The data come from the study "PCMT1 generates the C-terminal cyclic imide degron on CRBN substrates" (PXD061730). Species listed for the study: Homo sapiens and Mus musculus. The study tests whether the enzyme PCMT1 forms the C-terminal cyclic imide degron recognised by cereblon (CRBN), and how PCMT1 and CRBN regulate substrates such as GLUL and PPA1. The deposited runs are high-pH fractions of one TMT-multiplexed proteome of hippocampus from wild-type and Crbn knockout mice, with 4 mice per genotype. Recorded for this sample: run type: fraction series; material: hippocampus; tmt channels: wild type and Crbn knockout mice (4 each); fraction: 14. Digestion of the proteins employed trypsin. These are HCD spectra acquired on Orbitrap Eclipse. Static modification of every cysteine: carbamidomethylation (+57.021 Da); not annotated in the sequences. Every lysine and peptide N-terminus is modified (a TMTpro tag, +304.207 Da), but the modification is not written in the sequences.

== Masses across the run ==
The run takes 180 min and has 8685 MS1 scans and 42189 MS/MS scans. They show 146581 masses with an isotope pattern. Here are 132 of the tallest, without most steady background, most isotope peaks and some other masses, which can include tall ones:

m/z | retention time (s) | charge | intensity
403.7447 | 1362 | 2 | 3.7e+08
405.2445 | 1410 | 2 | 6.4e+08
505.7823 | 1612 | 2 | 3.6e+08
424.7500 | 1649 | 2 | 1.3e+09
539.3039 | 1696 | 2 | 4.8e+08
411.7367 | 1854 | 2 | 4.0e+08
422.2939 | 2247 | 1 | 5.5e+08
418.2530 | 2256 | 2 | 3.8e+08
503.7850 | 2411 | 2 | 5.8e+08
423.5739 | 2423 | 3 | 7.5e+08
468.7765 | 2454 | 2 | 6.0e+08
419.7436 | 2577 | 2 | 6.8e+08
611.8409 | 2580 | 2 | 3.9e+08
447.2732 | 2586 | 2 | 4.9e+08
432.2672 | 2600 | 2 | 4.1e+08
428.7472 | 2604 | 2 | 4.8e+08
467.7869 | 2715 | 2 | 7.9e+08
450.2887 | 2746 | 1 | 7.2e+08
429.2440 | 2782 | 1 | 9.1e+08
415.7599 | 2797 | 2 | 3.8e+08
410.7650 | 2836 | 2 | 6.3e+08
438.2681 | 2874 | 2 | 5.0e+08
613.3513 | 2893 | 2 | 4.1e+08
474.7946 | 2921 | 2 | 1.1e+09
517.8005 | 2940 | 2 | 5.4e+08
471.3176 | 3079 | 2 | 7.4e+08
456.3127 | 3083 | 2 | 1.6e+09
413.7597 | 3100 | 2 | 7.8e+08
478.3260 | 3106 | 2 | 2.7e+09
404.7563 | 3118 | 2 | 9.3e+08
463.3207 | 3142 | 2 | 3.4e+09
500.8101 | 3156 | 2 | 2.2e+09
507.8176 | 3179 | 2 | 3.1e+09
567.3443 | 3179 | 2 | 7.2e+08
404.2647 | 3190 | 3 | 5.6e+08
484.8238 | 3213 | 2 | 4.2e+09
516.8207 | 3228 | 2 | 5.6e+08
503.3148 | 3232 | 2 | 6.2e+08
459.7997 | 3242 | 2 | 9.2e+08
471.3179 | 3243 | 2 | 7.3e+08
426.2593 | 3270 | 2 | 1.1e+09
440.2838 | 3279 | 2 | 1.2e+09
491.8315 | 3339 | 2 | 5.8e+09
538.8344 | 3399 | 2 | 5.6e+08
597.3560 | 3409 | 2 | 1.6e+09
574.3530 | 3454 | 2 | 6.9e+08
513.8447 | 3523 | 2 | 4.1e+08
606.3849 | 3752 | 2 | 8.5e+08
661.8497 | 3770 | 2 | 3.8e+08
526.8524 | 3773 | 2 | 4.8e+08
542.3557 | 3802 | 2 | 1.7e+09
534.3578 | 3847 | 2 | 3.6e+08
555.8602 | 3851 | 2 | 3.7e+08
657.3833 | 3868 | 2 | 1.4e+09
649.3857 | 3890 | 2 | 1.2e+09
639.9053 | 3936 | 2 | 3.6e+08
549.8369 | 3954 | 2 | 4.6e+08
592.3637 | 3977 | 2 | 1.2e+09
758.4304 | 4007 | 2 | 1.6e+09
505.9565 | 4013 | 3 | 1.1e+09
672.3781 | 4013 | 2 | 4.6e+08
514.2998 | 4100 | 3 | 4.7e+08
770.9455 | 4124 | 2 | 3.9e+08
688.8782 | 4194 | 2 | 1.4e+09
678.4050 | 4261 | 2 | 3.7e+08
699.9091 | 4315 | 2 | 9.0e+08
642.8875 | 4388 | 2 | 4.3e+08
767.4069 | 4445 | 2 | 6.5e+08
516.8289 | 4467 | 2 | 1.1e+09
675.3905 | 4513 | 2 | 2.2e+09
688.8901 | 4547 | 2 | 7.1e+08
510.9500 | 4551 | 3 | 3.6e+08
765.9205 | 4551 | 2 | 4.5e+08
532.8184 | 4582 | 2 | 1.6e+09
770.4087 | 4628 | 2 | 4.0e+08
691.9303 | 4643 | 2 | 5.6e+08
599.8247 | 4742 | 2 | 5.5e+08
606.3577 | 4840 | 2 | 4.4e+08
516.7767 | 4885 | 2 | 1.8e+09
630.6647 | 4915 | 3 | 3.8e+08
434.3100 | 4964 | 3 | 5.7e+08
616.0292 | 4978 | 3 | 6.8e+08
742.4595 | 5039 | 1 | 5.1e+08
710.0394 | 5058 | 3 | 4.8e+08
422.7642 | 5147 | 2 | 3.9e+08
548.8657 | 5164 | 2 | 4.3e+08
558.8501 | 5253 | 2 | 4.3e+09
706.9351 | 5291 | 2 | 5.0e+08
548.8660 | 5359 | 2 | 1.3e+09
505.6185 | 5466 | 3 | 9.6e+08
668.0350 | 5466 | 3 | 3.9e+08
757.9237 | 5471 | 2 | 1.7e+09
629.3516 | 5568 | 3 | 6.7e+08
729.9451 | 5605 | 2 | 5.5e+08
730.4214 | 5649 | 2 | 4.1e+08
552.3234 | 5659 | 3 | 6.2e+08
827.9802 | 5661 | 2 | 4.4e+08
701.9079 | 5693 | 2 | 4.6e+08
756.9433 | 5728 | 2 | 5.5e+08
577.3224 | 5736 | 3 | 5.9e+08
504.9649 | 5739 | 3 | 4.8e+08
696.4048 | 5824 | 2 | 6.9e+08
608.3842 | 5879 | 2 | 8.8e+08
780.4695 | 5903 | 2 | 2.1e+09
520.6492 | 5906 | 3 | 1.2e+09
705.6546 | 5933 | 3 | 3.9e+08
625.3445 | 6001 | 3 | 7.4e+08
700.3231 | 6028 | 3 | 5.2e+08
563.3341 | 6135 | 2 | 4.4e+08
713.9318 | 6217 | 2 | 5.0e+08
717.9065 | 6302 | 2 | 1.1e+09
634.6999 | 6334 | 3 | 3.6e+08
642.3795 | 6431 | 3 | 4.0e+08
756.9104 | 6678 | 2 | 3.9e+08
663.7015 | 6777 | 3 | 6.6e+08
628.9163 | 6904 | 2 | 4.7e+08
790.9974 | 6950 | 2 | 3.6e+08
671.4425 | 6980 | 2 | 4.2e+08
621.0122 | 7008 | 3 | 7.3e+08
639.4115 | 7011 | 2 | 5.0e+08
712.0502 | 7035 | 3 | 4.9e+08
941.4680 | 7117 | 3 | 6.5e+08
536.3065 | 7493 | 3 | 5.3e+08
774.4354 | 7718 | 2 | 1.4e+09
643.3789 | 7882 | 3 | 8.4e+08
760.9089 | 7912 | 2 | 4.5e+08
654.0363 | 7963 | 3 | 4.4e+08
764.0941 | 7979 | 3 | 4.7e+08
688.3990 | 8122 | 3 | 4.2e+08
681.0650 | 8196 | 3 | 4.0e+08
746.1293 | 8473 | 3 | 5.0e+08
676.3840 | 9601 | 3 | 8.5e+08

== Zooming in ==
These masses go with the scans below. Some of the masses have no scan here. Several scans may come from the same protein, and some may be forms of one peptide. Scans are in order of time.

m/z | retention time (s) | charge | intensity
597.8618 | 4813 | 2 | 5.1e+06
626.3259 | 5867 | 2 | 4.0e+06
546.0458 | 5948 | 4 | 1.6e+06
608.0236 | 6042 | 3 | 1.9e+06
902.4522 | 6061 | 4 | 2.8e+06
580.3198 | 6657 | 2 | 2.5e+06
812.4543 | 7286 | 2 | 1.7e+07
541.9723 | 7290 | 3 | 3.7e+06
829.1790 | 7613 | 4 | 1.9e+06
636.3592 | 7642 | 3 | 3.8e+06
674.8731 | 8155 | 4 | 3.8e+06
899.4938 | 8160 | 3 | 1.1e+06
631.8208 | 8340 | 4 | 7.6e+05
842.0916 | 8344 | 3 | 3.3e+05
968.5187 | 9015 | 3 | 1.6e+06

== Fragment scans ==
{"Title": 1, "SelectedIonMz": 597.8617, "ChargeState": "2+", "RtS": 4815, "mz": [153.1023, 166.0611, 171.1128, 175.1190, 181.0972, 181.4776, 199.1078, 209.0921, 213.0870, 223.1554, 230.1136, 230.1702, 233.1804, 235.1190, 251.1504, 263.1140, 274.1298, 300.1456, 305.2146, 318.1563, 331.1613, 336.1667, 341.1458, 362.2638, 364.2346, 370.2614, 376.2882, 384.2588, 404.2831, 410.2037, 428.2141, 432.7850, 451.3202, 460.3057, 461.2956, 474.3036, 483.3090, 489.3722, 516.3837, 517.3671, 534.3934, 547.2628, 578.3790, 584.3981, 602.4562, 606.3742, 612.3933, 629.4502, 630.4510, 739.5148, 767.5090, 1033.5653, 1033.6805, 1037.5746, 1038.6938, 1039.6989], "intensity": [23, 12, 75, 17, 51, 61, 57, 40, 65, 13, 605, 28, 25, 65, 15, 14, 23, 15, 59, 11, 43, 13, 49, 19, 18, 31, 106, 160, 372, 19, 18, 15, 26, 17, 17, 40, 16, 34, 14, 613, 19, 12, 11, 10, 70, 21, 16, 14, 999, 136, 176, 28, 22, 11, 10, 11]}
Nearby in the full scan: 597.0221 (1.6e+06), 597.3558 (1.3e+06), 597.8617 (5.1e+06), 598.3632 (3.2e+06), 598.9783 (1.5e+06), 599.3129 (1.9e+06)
Putative peptide: VILHPTPN
Confidence: secure
Peak annotations: 171.1128 (internal PT-CO), 181.0972 (internal PT-H2O), 199.1078 (internal PT), 213.0870 (y2-NH3), 223.1554 (internal LH-CO), 230.1136 (y2), 235.1190 (internal HP), 251.1504 (internal LH), 305.2146 (tag ion), 318.1563 (internal HPT-H2O), 331.1613 (y3), 336.1667 (internal HPT), 364.2346 (internal ILH), 376.2882 (a1), 384.2588 (b4(2+)), 404.2831 (b1), 410.2037 (y4-H2O), 428.2141 (y4), 432.7850 (b5(2+)), 474.3036 (b6-H2O(2+)), 483.3090 (b6(2+)), 489.3722 (a2), 517.3671 (b2), 547.2628 (y5-H2O), 602.4562 (a3), 630.4510 (b3), 739.5148 (a4), 767.5090 (b4)

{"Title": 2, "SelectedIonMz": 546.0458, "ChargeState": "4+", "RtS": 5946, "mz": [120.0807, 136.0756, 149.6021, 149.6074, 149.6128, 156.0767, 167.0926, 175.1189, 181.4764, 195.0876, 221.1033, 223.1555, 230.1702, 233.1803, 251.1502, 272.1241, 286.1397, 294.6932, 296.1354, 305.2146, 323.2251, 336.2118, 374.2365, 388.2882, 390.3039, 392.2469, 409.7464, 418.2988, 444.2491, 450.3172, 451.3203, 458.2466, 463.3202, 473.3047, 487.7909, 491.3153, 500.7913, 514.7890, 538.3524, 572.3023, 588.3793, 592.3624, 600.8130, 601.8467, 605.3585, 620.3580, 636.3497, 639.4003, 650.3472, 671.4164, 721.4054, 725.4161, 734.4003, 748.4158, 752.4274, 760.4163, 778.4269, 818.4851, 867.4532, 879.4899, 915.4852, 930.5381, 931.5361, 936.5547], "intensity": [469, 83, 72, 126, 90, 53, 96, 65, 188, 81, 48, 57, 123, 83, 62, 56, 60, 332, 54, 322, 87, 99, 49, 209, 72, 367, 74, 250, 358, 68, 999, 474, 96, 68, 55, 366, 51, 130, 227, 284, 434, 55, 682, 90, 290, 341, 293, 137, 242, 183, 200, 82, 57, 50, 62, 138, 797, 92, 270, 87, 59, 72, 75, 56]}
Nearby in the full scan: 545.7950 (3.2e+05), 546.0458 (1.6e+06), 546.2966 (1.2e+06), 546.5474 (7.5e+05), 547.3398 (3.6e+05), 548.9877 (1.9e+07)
Putative peptide: SVETGHLDGVFM[Oxidation]HK
Confidence: secure
Peak annotations: 120.0807 (Imm-F), 167.0926 (internal GH-CO), 195.0876 (internal GH), 223.1555 (internal HL-CO), 251.1502 (internal HL), 272.1241 (internal DGV), 286.1397 (internal LDG), 294.6932 (y2(2+)), 296.1354 (internal TGH), 305.2146 (tag ion), 392.2469 (b1), 451.3203 (y1), 458.2466 (b6(2+)), 463.3202 (a2), 473.3047 (b2-H2O), 491.3153 (b2), 514.7890 (b7(2+)), 572.3023 (b8(2+)), 588.3793 (y2), 592.3624 (a3), 600.8130 (b9(2+)), 620.3580 (b3), 650.3472 (b10(2+)), 671.4164 (y3-CH4SO), 721.4054 (b4), 760.4163 (b5-H2O), 778.4269 (b5), 818.4851 (y4-CH4SO), 915.4852 (b6)

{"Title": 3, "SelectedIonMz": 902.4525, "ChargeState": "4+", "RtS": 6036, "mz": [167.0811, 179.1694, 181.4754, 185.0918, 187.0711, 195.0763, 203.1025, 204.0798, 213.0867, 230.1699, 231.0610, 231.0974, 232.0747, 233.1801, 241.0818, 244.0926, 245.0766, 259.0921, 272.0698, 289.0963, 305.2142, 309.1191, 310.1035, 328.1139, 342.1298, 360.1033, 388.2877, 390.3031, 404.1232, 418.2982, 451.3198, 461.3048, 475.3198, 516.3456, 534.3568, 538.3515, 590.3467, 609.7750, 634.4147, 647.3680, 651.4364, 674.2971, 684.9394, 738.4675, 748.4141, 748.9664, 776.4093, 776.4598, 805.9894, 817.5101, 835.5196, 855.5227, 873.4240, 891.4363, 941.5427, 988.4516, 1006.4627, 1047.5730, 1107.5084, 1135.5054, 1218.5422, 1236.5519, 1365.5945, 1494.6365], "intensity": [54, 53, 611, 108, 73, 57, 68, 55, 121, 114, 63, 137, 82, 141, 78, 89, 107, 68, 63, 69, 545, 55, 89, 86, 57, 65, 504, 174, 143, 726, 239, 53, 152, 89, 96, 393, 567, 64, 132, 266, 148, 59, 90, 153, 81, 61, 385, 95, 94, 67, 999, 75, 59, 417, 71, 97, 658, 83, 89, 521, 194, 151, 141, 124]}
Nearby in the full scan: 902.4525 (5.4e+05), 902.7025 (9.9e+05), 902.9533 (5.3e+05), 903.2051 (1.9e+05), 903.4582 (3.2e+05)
Putative peptide: IGDGEDDETEECAGDVNQTKPSLSK
Confidence: secure
Peak annotations: 167.0811 (internal PS-H2O), 185.0918 (internal PS), 187.0711 (internal GE), 203.1025 (internal ET-CO), 204.0798 (internal CA-CO), 213.0867 (internal ET-H2O), 231.0610 (internal DD), 231.0974 (internal ET), 232.0747 (internal CA), 241.0818 (internal EE-H2O), 244.0926 (internal AGD), 245.0766 (internal ED), 259.0921 (internal EE), 289.0963 (internal CAG), 305.2142 (tag ion), 360.1033 (internal EDD), 390.3031 (a1), 404.1232 (internal CAGD), 418.2982 (b1), 451.3198 (y1), 475.3198 (b2), 516.3456 (internal TK-H2O), 534.3568 (internal TK), 538.3515 (y2), 590.3467 (b3), 634.4147 (y6(2+)), 647.3680 (b4), 651.4364 (y3), 684.9394 (y7(2+)), 738.4675 (y4), 748.4141 (a5), 748.9664 (y8(2+)), 776.4093 (b5), 776.4598 (internal NQTK), 805.9894 (y9(2+)), 817.5101 (y5-H2O), 835.5196 (y5), 855.5227 (y10(2+)), 873.4240 (b6-H2O), 891.4363 (b6), 941.5427 (y12(2+)), 988.4516 (b7-H2O), 1006.4627 (b7), 1107.5084 (a8), 1135.5054 (b8), 1218.5422 (b9-H2O), 1236.5519 (b9), 1365.5945 (b10), 1494.6365 (b11)

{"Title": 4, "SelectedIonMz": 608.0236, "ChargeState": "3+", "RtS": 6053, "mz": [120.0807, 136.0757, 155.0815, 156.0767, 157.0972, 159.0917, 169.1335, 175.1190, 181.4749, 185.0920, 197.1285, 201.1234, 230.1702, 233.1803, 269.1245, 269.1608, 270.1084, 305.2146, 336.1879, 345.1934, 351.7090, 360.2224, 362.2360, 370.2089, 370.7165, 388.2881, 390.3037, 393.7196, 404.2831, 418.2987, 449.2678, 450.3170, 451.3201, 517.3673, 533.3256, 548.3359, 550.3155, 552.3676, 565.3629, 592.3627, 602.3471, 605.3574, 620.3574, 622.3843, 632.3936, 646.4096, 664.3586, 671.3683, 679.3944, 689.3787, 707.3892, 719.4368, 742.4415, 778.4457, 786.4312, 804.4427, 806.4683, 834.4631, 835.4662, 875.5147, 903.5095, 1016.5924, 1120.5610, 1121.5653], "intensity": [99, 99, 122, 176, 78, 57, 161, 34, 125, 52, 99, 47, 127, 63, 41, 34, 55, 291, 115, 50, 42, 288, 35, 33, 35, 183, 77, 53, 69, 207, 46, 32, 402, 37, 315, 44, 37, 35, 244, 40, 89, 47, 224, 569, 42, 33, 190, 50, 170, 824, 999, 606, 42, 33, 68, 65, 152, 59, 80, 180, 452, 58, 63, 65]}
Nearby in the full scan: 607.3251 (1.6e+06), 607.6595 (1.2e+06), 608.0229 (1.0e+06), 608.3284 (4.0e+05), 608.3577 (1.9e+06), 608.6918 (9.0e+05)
Putative peptide: LDSSPVLSPGNK
Confidence: secure
Peak annotations: 155.0815 (internal PG), 157.0972 (internal SP-CO), 169.1335 (internal PV-CO), 185.0920 (internal SP), 197.1285 (internal PV), 201.1234 (internal LS), 269.1245 (internal PGN), 305.2146 (tag ion), 351.7090 (y4-NH3(2+)), 360.2224 (y4(2+)), 390.3037 (a1), 418.2987 (b1), 451.3201 (y1), 533.3256 (b2), 548.3359 (y2-NH3), 565.3629 (y2), 592.3627 (a3), 602.3471 (p-NH3(3+)), 605.3574 (y3-NH3), 620.3574 (b3), 622.3843 (y3), 679.3944 (a4), 689.3787 (b4-H2O), 707.3892 (b4), 719.4368 (y4), 786.4312 (b5-H2O), 804.4427 (b5), 806.4683 (y5), 875.5147 (a6), 903.5095 (b6), 1016.5924 (b7)

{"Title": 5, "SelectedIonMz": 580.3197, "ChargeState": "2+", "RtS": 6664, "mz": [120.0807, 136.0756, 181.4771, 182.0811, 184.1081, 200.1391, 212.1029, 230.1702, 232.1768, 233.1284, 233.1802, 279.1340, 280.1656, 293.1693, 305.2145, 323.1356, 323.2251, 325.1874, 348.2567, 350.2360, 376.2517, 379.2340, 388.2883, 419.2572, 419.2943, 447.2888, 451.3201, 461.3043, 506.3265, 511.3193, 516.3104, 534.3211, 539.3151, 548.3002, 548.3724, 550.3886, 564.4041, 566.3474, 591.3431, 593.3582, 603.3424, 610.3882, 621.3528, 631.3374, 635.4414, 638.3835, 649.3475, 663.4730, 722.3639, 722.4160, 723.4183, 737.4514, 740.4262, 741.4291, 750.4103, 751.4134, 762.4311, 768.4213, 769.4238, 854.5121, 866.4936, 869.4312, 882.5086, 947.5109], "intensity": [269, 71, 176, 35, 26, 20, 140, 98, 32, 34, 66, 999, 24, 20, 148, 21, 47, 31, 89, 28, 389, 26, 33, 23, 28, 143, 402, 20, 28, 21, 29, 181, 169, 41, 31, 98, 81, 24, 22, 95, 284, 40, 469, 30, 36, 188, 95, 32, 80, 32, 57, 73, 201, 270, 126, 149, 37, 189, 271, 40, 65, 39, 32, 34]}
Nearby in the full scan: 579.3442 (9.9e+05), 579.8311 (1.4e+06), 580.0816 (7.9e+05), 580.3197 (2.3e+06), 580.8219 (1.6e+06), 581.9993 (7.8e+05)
Putative peptide: AASSFIPY
Confidence: secure
Peak annotations: 120.0807 (Imm-F), 136.0756 (Imm-Y), 182.0811 (y1), 279.1340 (y2), 305.2145 (tag ion), 348.2567 (a1), 376.2517 (b1), 419.2943 (a2), 447.2888 (b2), 506.3265 (a3), 516.3104 (b3-H2O), 534.3211 (b3), 593.3582 (a4), 603.3424 (b4-H2O), 621.3528 (b4), 740.4262 (a5), 750.4103 (b5-H2O), 768.4213 (b5)

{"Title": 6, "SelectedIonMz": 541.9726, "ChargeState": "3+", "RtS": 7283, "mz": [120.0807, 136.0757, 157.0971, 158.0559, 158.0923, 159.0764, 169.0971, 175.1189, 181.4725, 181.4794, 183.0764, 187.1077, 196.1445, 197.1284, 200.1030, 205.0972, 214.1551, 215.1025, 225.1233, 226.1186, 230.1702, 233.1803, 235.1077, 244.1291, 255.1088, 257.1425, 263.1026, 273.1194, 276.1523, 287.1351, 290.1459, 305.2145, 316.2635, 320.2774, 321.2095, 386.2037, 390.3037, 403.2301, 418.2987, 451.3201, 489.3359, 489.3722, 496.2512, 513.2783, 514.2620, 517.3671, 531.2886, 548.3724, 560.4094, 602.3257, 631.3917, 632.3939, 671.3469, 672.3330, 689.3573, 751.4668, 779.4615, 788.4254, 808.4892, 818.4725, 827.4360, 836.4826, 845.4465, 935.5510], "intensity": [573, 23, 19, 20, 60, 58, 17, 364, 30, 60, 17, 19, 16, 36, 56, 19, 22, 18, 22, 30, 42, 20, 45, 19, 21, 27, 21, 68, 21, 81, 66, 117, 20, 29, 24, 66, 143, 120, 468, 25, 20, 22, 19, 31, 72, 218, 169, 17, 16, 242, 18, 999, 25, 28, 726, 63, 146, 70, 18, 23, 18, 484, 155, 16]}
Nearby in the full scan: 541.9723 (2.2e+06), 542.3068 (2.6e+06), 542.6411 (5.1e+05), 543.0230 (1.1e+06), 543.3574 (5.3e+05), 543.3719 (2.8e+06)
Putative peptide: LVDFGVSAQLDR
Confidence: secure
Peak annotations: 120.0807 (Imm-F), 157.0971 (internal GV), 158.0923 (y1-NH3), 159.0764 (internal SA), 169.0971 (internal VS-H2O), 175.1189 (y1), 187.1077 (internal VS), 200.1030 (internal AQ), 205.0972 (internal FG), 215.1025 (internal VD), 226.1186 (internal GVS-H2O), 235.1077 (internal DF-CO), 244.1291 (internal GVS), 257.1425 (y4-H2O(2+)), 263.1026 (internal DF), 273.1194 (y2-NH3), 287.1351 (internal SAQ), 290.1459 (y2), 305.2145 (tag ion), 386.2037 (y3-NH3), 390.3037 (a1), 403.2301 (y3), 418.2987 (b1), 489.3722 (a2), 513.2783 (y4-H2O), 514.2620 (y4-NH3), 517.3671 (b2), 531.2886 (y4), 602.3257 (y5), 632.3939 (b3), 671.3469 (y6-H2O), 672.3330 (y6-NH3), 689.3573 (y6), 751.4668 (a4), 779.4615 (b4), 788.4254 (y7), 808.4892 (a5), 818.4725 (b5-H2O), 827.4360 (y8-H2O), 836.4826 (b5), 845.4465 (y8), 935.5510 (b6)

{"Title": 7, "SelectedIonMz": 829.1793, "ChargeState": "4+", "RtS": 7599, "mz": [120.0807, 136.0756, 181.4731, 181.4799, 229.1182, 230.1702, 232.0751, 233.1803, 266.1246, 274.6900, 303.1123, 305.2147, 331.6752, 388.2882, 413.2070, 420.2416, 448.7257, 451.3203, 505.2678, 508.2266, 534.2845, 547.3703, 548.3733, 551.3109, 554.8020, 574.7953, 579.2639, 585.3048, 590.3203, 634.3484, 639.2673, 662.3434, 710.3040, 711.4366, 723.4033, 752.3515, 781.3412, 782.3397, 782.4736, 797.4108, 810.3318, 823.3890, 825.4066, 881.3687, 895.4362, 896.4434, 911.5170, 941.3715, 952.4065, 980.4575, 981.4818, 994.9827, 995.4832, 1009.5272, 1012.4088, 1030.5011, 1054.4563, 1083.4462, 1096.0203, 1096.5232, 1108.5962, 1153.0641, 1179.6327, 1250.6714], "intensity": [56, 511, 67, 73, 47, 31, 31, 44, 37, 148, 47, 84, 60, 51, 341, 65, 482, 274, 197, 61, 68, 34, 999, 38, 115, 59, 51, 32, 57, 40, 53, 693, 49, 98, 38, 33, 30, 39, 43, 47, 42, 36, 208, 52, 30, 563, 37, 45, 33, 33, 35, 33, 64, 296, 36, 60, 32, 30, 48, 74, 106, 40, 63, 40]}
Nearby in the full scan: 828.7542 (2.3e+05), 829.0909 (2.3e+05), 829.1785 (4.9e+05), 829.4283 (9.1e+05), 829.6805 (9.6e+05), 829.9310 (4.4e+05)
Putative peptide: DGGQYALVAACAAGGQGHAMIVEAYPK
Confidence: secure
Peak annotations: 136.0756 (Imm-Y), 229.1182 (internal VE), 232.0751 (internal AC), 266.1246 (internal GHA), 274.6900 (y2(2+)), 303.1123 (internal AAC), 305.2147 (tag ion), 420.2416 (b1), 451.3203 (y1), 534.2845 (b3), 548.3733 (y2), 634.3484 (a4), 662.3434 (b4), 711.4366 (y3), 782.4736 (y4), 797.4108 (a5), 825.4066 (b5), 896.4434 (b6), 911.5170 (y5), 994.9827 (b18(2+)), 995.4832 (b18(2+) 13C), 1009.5272 (b7), 1030.5011 (b19(2+)), 1096.0203 (b20(2+)), 1096.5232 (b20(2+) 13C), 1108.5962 (b8), 1179.6327 (b9), 1250.6714 (b10)

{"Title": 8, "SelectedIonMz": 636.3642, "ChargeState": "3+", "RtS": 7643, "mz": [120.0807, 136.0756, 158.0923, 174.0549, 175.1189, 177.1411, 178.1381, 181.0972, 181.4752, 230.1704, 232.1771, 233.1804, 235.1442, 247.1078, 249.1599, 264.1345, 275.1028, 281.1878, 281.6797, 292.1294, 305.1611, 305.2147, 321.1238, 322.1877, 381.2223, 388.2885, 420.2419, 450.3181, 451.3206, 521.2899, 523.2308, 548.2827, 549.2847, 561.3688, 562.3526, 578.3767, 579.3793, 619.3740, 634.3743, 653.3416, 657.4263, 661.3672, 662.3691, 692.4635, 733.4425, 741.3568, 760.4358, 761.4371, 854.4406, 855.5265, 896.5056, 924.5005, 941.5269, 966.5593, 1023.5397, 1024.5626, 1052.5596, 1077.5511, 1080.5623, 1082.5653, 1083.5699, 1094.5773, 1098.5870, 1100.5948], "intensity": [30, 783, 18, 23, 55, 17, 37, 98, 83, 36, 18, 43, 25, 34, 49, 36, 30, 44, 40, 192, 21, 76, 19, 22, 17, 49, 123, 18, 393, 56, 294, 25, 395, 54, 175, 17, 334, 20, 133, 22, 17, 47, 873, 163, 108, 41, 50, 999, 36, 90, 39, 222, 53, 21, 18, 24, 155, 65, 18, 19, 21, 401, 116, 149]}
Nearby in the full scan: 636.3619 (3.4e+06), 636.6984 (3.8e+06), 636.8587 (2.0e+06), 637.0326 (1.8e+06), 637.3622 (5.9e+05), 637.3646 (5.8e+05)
Putative peptide: DELVYQYLQK
Confidence: secure
Peak annotations: 136.0756 (Imm-Y), 264.1345 (internal YQ-CO), 281.6797 (y2-NH3(2+)), 292.1294 (internal YQ), 305.2147 (tag ion), 420.2419 (b1), 451.3206 (y1), 521.2899 (a2), 549.2847 (b2), 561.3688 (y2-H2O), 562.3526 (y2-NH3), 579.3793 (y2), 634.3743 (a3), 662.3691 (b3), 692.4635 (y3), 733.4425 (a4), 761.4371 (b4), 855.5265 (y4), 896.5056 (a5), 924.5005 (b5), 966.5593 (y5-NH3), 1024.5626 (a6), 1052.5596 (b6)

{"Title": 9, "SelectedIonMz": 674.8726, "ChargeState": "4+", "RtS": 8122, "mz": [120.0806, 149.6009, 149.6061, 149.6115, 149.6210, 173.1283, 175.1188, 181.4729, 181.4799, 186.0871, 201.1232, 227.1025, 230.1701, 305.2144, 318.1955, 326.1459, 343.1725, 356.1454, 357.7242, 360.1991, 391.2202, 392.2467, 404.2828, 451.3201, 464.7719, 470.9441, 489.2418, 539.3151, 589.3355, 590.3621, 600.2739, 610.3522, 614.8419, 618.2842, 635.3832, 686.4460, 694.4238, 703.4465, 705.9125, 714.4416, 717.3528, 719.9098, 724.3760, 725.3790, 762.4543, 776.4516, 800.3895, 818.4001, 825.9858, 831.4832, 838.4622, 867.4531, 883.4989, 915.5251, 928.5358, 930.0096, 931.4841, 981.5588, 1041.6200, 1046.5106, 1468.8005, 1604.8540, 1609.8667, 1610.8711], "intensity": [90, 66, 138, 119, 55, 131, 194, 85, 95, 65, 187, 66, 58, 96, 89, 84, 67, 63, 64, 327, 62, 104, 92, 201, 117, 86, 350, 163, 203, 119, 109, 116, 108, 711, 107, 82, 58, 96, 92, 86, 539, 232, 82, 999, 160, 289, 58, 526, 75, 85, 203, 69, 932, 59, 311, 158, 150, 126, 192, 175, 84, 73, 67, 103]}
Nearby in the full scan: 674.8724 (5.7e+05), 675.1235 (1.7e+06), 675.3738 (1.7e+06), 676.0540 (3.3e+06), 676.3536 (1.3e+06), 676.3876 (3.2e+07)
Putative peptide: SFADLPHRPLLVDLTVEEGQR
Confidence: secure
Peak annotations: 120.0806 (Imm-F), 173.1283 (internal TV-CO), 175.1188 (y1), 186.0871 (internal GQ), 201.1232 (internal TV), 305.2144 (tag ion), 343.1725 (y3-NH3), 360.1991 (y3), 391.2202 (internal PHR), 392.2467 (b1), 489.2418 (y4), 539.3151 (b2), 589.3355 (b13(3+)), 600.2739 (y5-H2O), 610.3522 (b3), 614.8419 (b8(2+)), 618.2842 (y5), 714.4416 (internal PHRPLL), 717.3528 (y6), 719.9098 (b10(2+)), 725.3790 (b4), 776.4516 (b11(2+)), 800.3895 (y7-H2O), 818.4001 (y7), 825.9858 (b12(2+)), 838.4622 (b5), 883.4989 (b13(2+)), 930.0096 (y16(2+)), 931.4841 (y8), 981.5588 (b15-H2O(2+)), 1046.5106 (y9), 1468.8005 (y13)

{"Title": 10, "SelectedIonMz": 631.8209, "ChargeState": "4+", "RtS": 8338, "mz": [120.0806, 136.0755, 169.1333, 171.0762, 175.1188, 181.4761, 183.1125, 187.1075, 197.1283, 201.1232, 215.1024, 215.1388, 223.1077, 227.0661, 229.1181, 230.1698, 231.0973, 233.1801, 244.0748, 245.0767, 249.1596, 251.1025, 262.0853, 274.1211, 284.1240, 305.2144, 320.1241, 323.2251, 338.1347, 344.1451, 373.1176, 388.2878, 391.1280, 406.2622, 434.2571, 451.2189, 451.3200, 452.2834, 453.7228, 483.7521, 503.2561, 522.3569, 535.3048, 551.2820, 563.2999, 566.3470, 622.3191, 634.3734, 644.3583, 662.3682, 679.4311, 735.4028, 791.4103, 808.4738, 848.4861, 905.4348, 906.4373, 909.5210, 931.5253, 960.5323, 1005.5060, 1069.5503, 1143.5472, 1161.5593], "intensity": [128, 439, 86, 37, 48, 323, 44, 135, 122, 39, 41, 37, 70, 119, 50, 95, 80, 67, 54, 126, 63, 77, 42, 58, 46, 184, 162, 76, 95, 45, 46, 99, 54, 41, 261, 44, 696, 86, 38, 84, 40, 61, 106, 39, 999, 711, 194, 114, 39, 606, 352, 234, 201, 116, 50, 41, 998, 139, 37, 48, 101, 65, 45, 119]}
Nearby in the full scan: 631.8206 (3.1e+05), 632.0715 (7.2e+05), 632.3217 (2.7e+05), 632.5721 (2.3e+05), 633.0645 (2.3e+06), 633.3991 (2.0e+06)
Putative peptide: EEVEDVSSYLCTELDK
Confidence: secure
Peak annotations: 136.0755 (Imm-Y), 187.1075 (internal VS), 201.1232 (internal EV-CO), 215.1024 (internal DV), 223.1077 (internal SY-CO), 227.0661 (internal ED-H2O), 229.1181 (internal EV), 231.0973 (internal TE), 244.0748 (internal CT-H2O), 245.0767 (internal ED), 251.1025 (internal SY), 262.0853 (internal CT), 274.1211 (internal LC), 305.2144 (tag ion), 320.1241 (internal SSY-H2O), 338.1347 (internal SSY), 344.1451 (internal VED), 373.1176 (internal CTE-H2O), 391.1280 (internal CTE), 406.2622 (a1), 434.2571 (b1), 451.2189 (internal SSYL), 451.3200 (y1), 535.3048 (a2), 563.2999 (b2), 566.3470 (y2), 634.3734 (a3), 644.3583 (b3-H2O), 662.3682 (b3), 679.4311 (y3), 791.4103 (b4), 808.4738 (y4), 906.4373 (b5), 909.5210 (y5), 1005.5060 (b6), 1069.5503 (y6), 1161.5593 (b8-H2O)

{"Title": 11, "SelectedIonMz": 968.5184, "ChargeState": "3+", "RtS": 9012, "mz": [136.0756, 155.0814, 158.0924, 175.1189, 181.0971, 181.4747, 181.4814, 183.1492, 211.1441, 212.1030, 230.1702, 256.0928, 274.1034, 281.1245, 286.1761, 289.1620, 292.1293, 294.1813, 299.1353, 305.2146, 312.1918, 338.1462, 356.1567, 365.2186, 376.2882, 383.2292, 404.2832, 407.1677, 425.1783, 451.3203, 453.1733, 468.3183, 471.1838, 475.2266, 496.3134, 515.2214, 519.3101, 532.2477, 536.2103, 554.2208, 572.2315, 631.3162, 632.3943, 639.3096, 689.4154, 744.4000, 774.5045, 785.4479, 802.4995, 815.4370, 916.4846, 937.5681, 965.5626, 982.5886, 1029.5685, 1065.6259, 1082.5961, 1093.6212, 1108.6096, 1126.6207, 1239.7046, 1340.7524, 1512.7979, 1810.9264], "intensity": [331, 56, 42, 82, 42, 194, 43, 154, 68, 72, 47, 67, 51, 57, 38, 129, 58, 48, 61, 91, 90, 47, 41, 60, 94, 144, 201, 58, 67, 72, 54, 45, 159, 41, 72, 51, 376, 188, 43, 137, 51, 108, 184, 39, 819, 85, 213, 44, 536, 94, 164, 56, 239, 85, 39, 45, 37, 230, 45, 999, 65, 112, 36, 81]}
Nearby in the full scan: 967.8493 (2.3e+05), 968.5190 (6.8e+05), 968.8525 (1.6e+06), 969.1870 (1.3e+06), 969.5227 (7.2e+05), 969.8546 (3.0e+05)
Putative peptide: VDLGIYQPGGSGDTIPITALVGGEGGR
Confidence: secure
Peak annotations: 136.0756 (Imm-Y), 155.0814 (internal PG), 158.0924 (y1-NH3), 175.1189 (y1), 183.1492 (internal IP-CO), 211.1441 (internal IP), 212.1030 (internal PGG), 256.0928 (internal GDT-H2O), 274.1034 (internal GDT), 286.1761 (internal ITA), 289.1620 (y3), 292.1293 (internal YQ), 294.1813 (internal TIP-H2O), 299.1353 (internal PGGS), 305.2146 (tag ion), 312.1918 (internal TIP), 356.1567 (internal PGGSG), 376.2882 (a1), 383.2292 (internal PITA), 404.2832 (b1), 471.1838 (internal PGGSGD), 475.2266 (y5), 496.3134 (internal PITAL), 515.2214 (y6-NH3), 519.3101 (b2), 532.2477 (y6), 631.3162 (y7), 632.3943 (b3), 689.4154 (b4), 744.4000 (y8), 774.5045 (a5), 802.4995 (b5), 815.4370 (y9), 916.4846 (y10), 937.5681 (a6), 965.5626 (b6), 1029.5685 (y11), 1065.6259 (a7), 1093.6212 (b7), 1108.6096 (y12-H2O), 1126.6207 (y12), 1239.7046 (y13), 1340.7524 (y14), 1512.7979 (y16), 1810.9264 (y20)

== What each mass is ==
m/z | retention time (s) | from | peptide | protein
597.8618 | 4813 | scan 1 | VILHPTPN | Cadps
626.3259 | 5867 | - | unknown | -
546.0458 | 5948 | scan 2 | SVETGHLDGVFM[Oxidation]HK | Mink1 (or a close relative)
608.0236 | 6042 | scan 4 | LDSSPVLSPGNK | Mink1
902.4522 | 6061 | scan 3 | IGDGEDDETEECAGDVNQTKPSLSK | Mapk8ip3
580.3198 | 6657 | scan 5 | AASSFIPY | Mapk8ip3
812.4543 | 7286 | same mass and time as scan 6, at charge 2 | LVDFGVSAQLDR | Mink1 (or a close relative)
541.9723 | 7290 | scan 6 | LVDFGVSAQLDR | Mink1 (or a close relative)
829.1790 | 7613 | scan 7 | DGGQYALVAACAAGGQGHAMIVEAYPK | Hadhb
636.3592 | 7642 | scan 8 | DELVYQYLQK | Nhlrc2
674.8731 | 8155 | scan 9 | SFADLPHRPLLVDLTVEEGQR | Mink1
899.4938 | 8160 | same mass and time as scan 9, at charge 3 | SFADLPHRPLLVDLTVEEGQR | Mink1
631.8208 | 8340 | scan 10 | EEVEDVSSYLCTELDK | Mapk8ip3
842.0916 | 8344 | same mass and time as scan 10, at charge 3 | EEVEDVSSYLCTELDK | Mapk8ip3
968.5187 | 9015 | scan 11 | VDLGIYQPGGSGDTIPITALVGGEGGR | Mink1

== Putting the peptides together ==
- Scans 2, 4, 6, 9 and 11: 5 peptides of Misshapen-like kinase 1 (Mink1, Q9JM52). These scans cover residues 169-180, 743-754, 931-957, 1132-1152 and 1254-1267 of its 1308 residues. 2 of the peptides could also come from a close relative.
- Scans 3, 5 and 10: 3 peptides of C-Jun-amino-terminal kinase-interacting protein 3 (Mapk8ip3, Q9ESN9). These scans cover residues 500-515, 1216-1223 and 1297-1321 of its 1337 residues.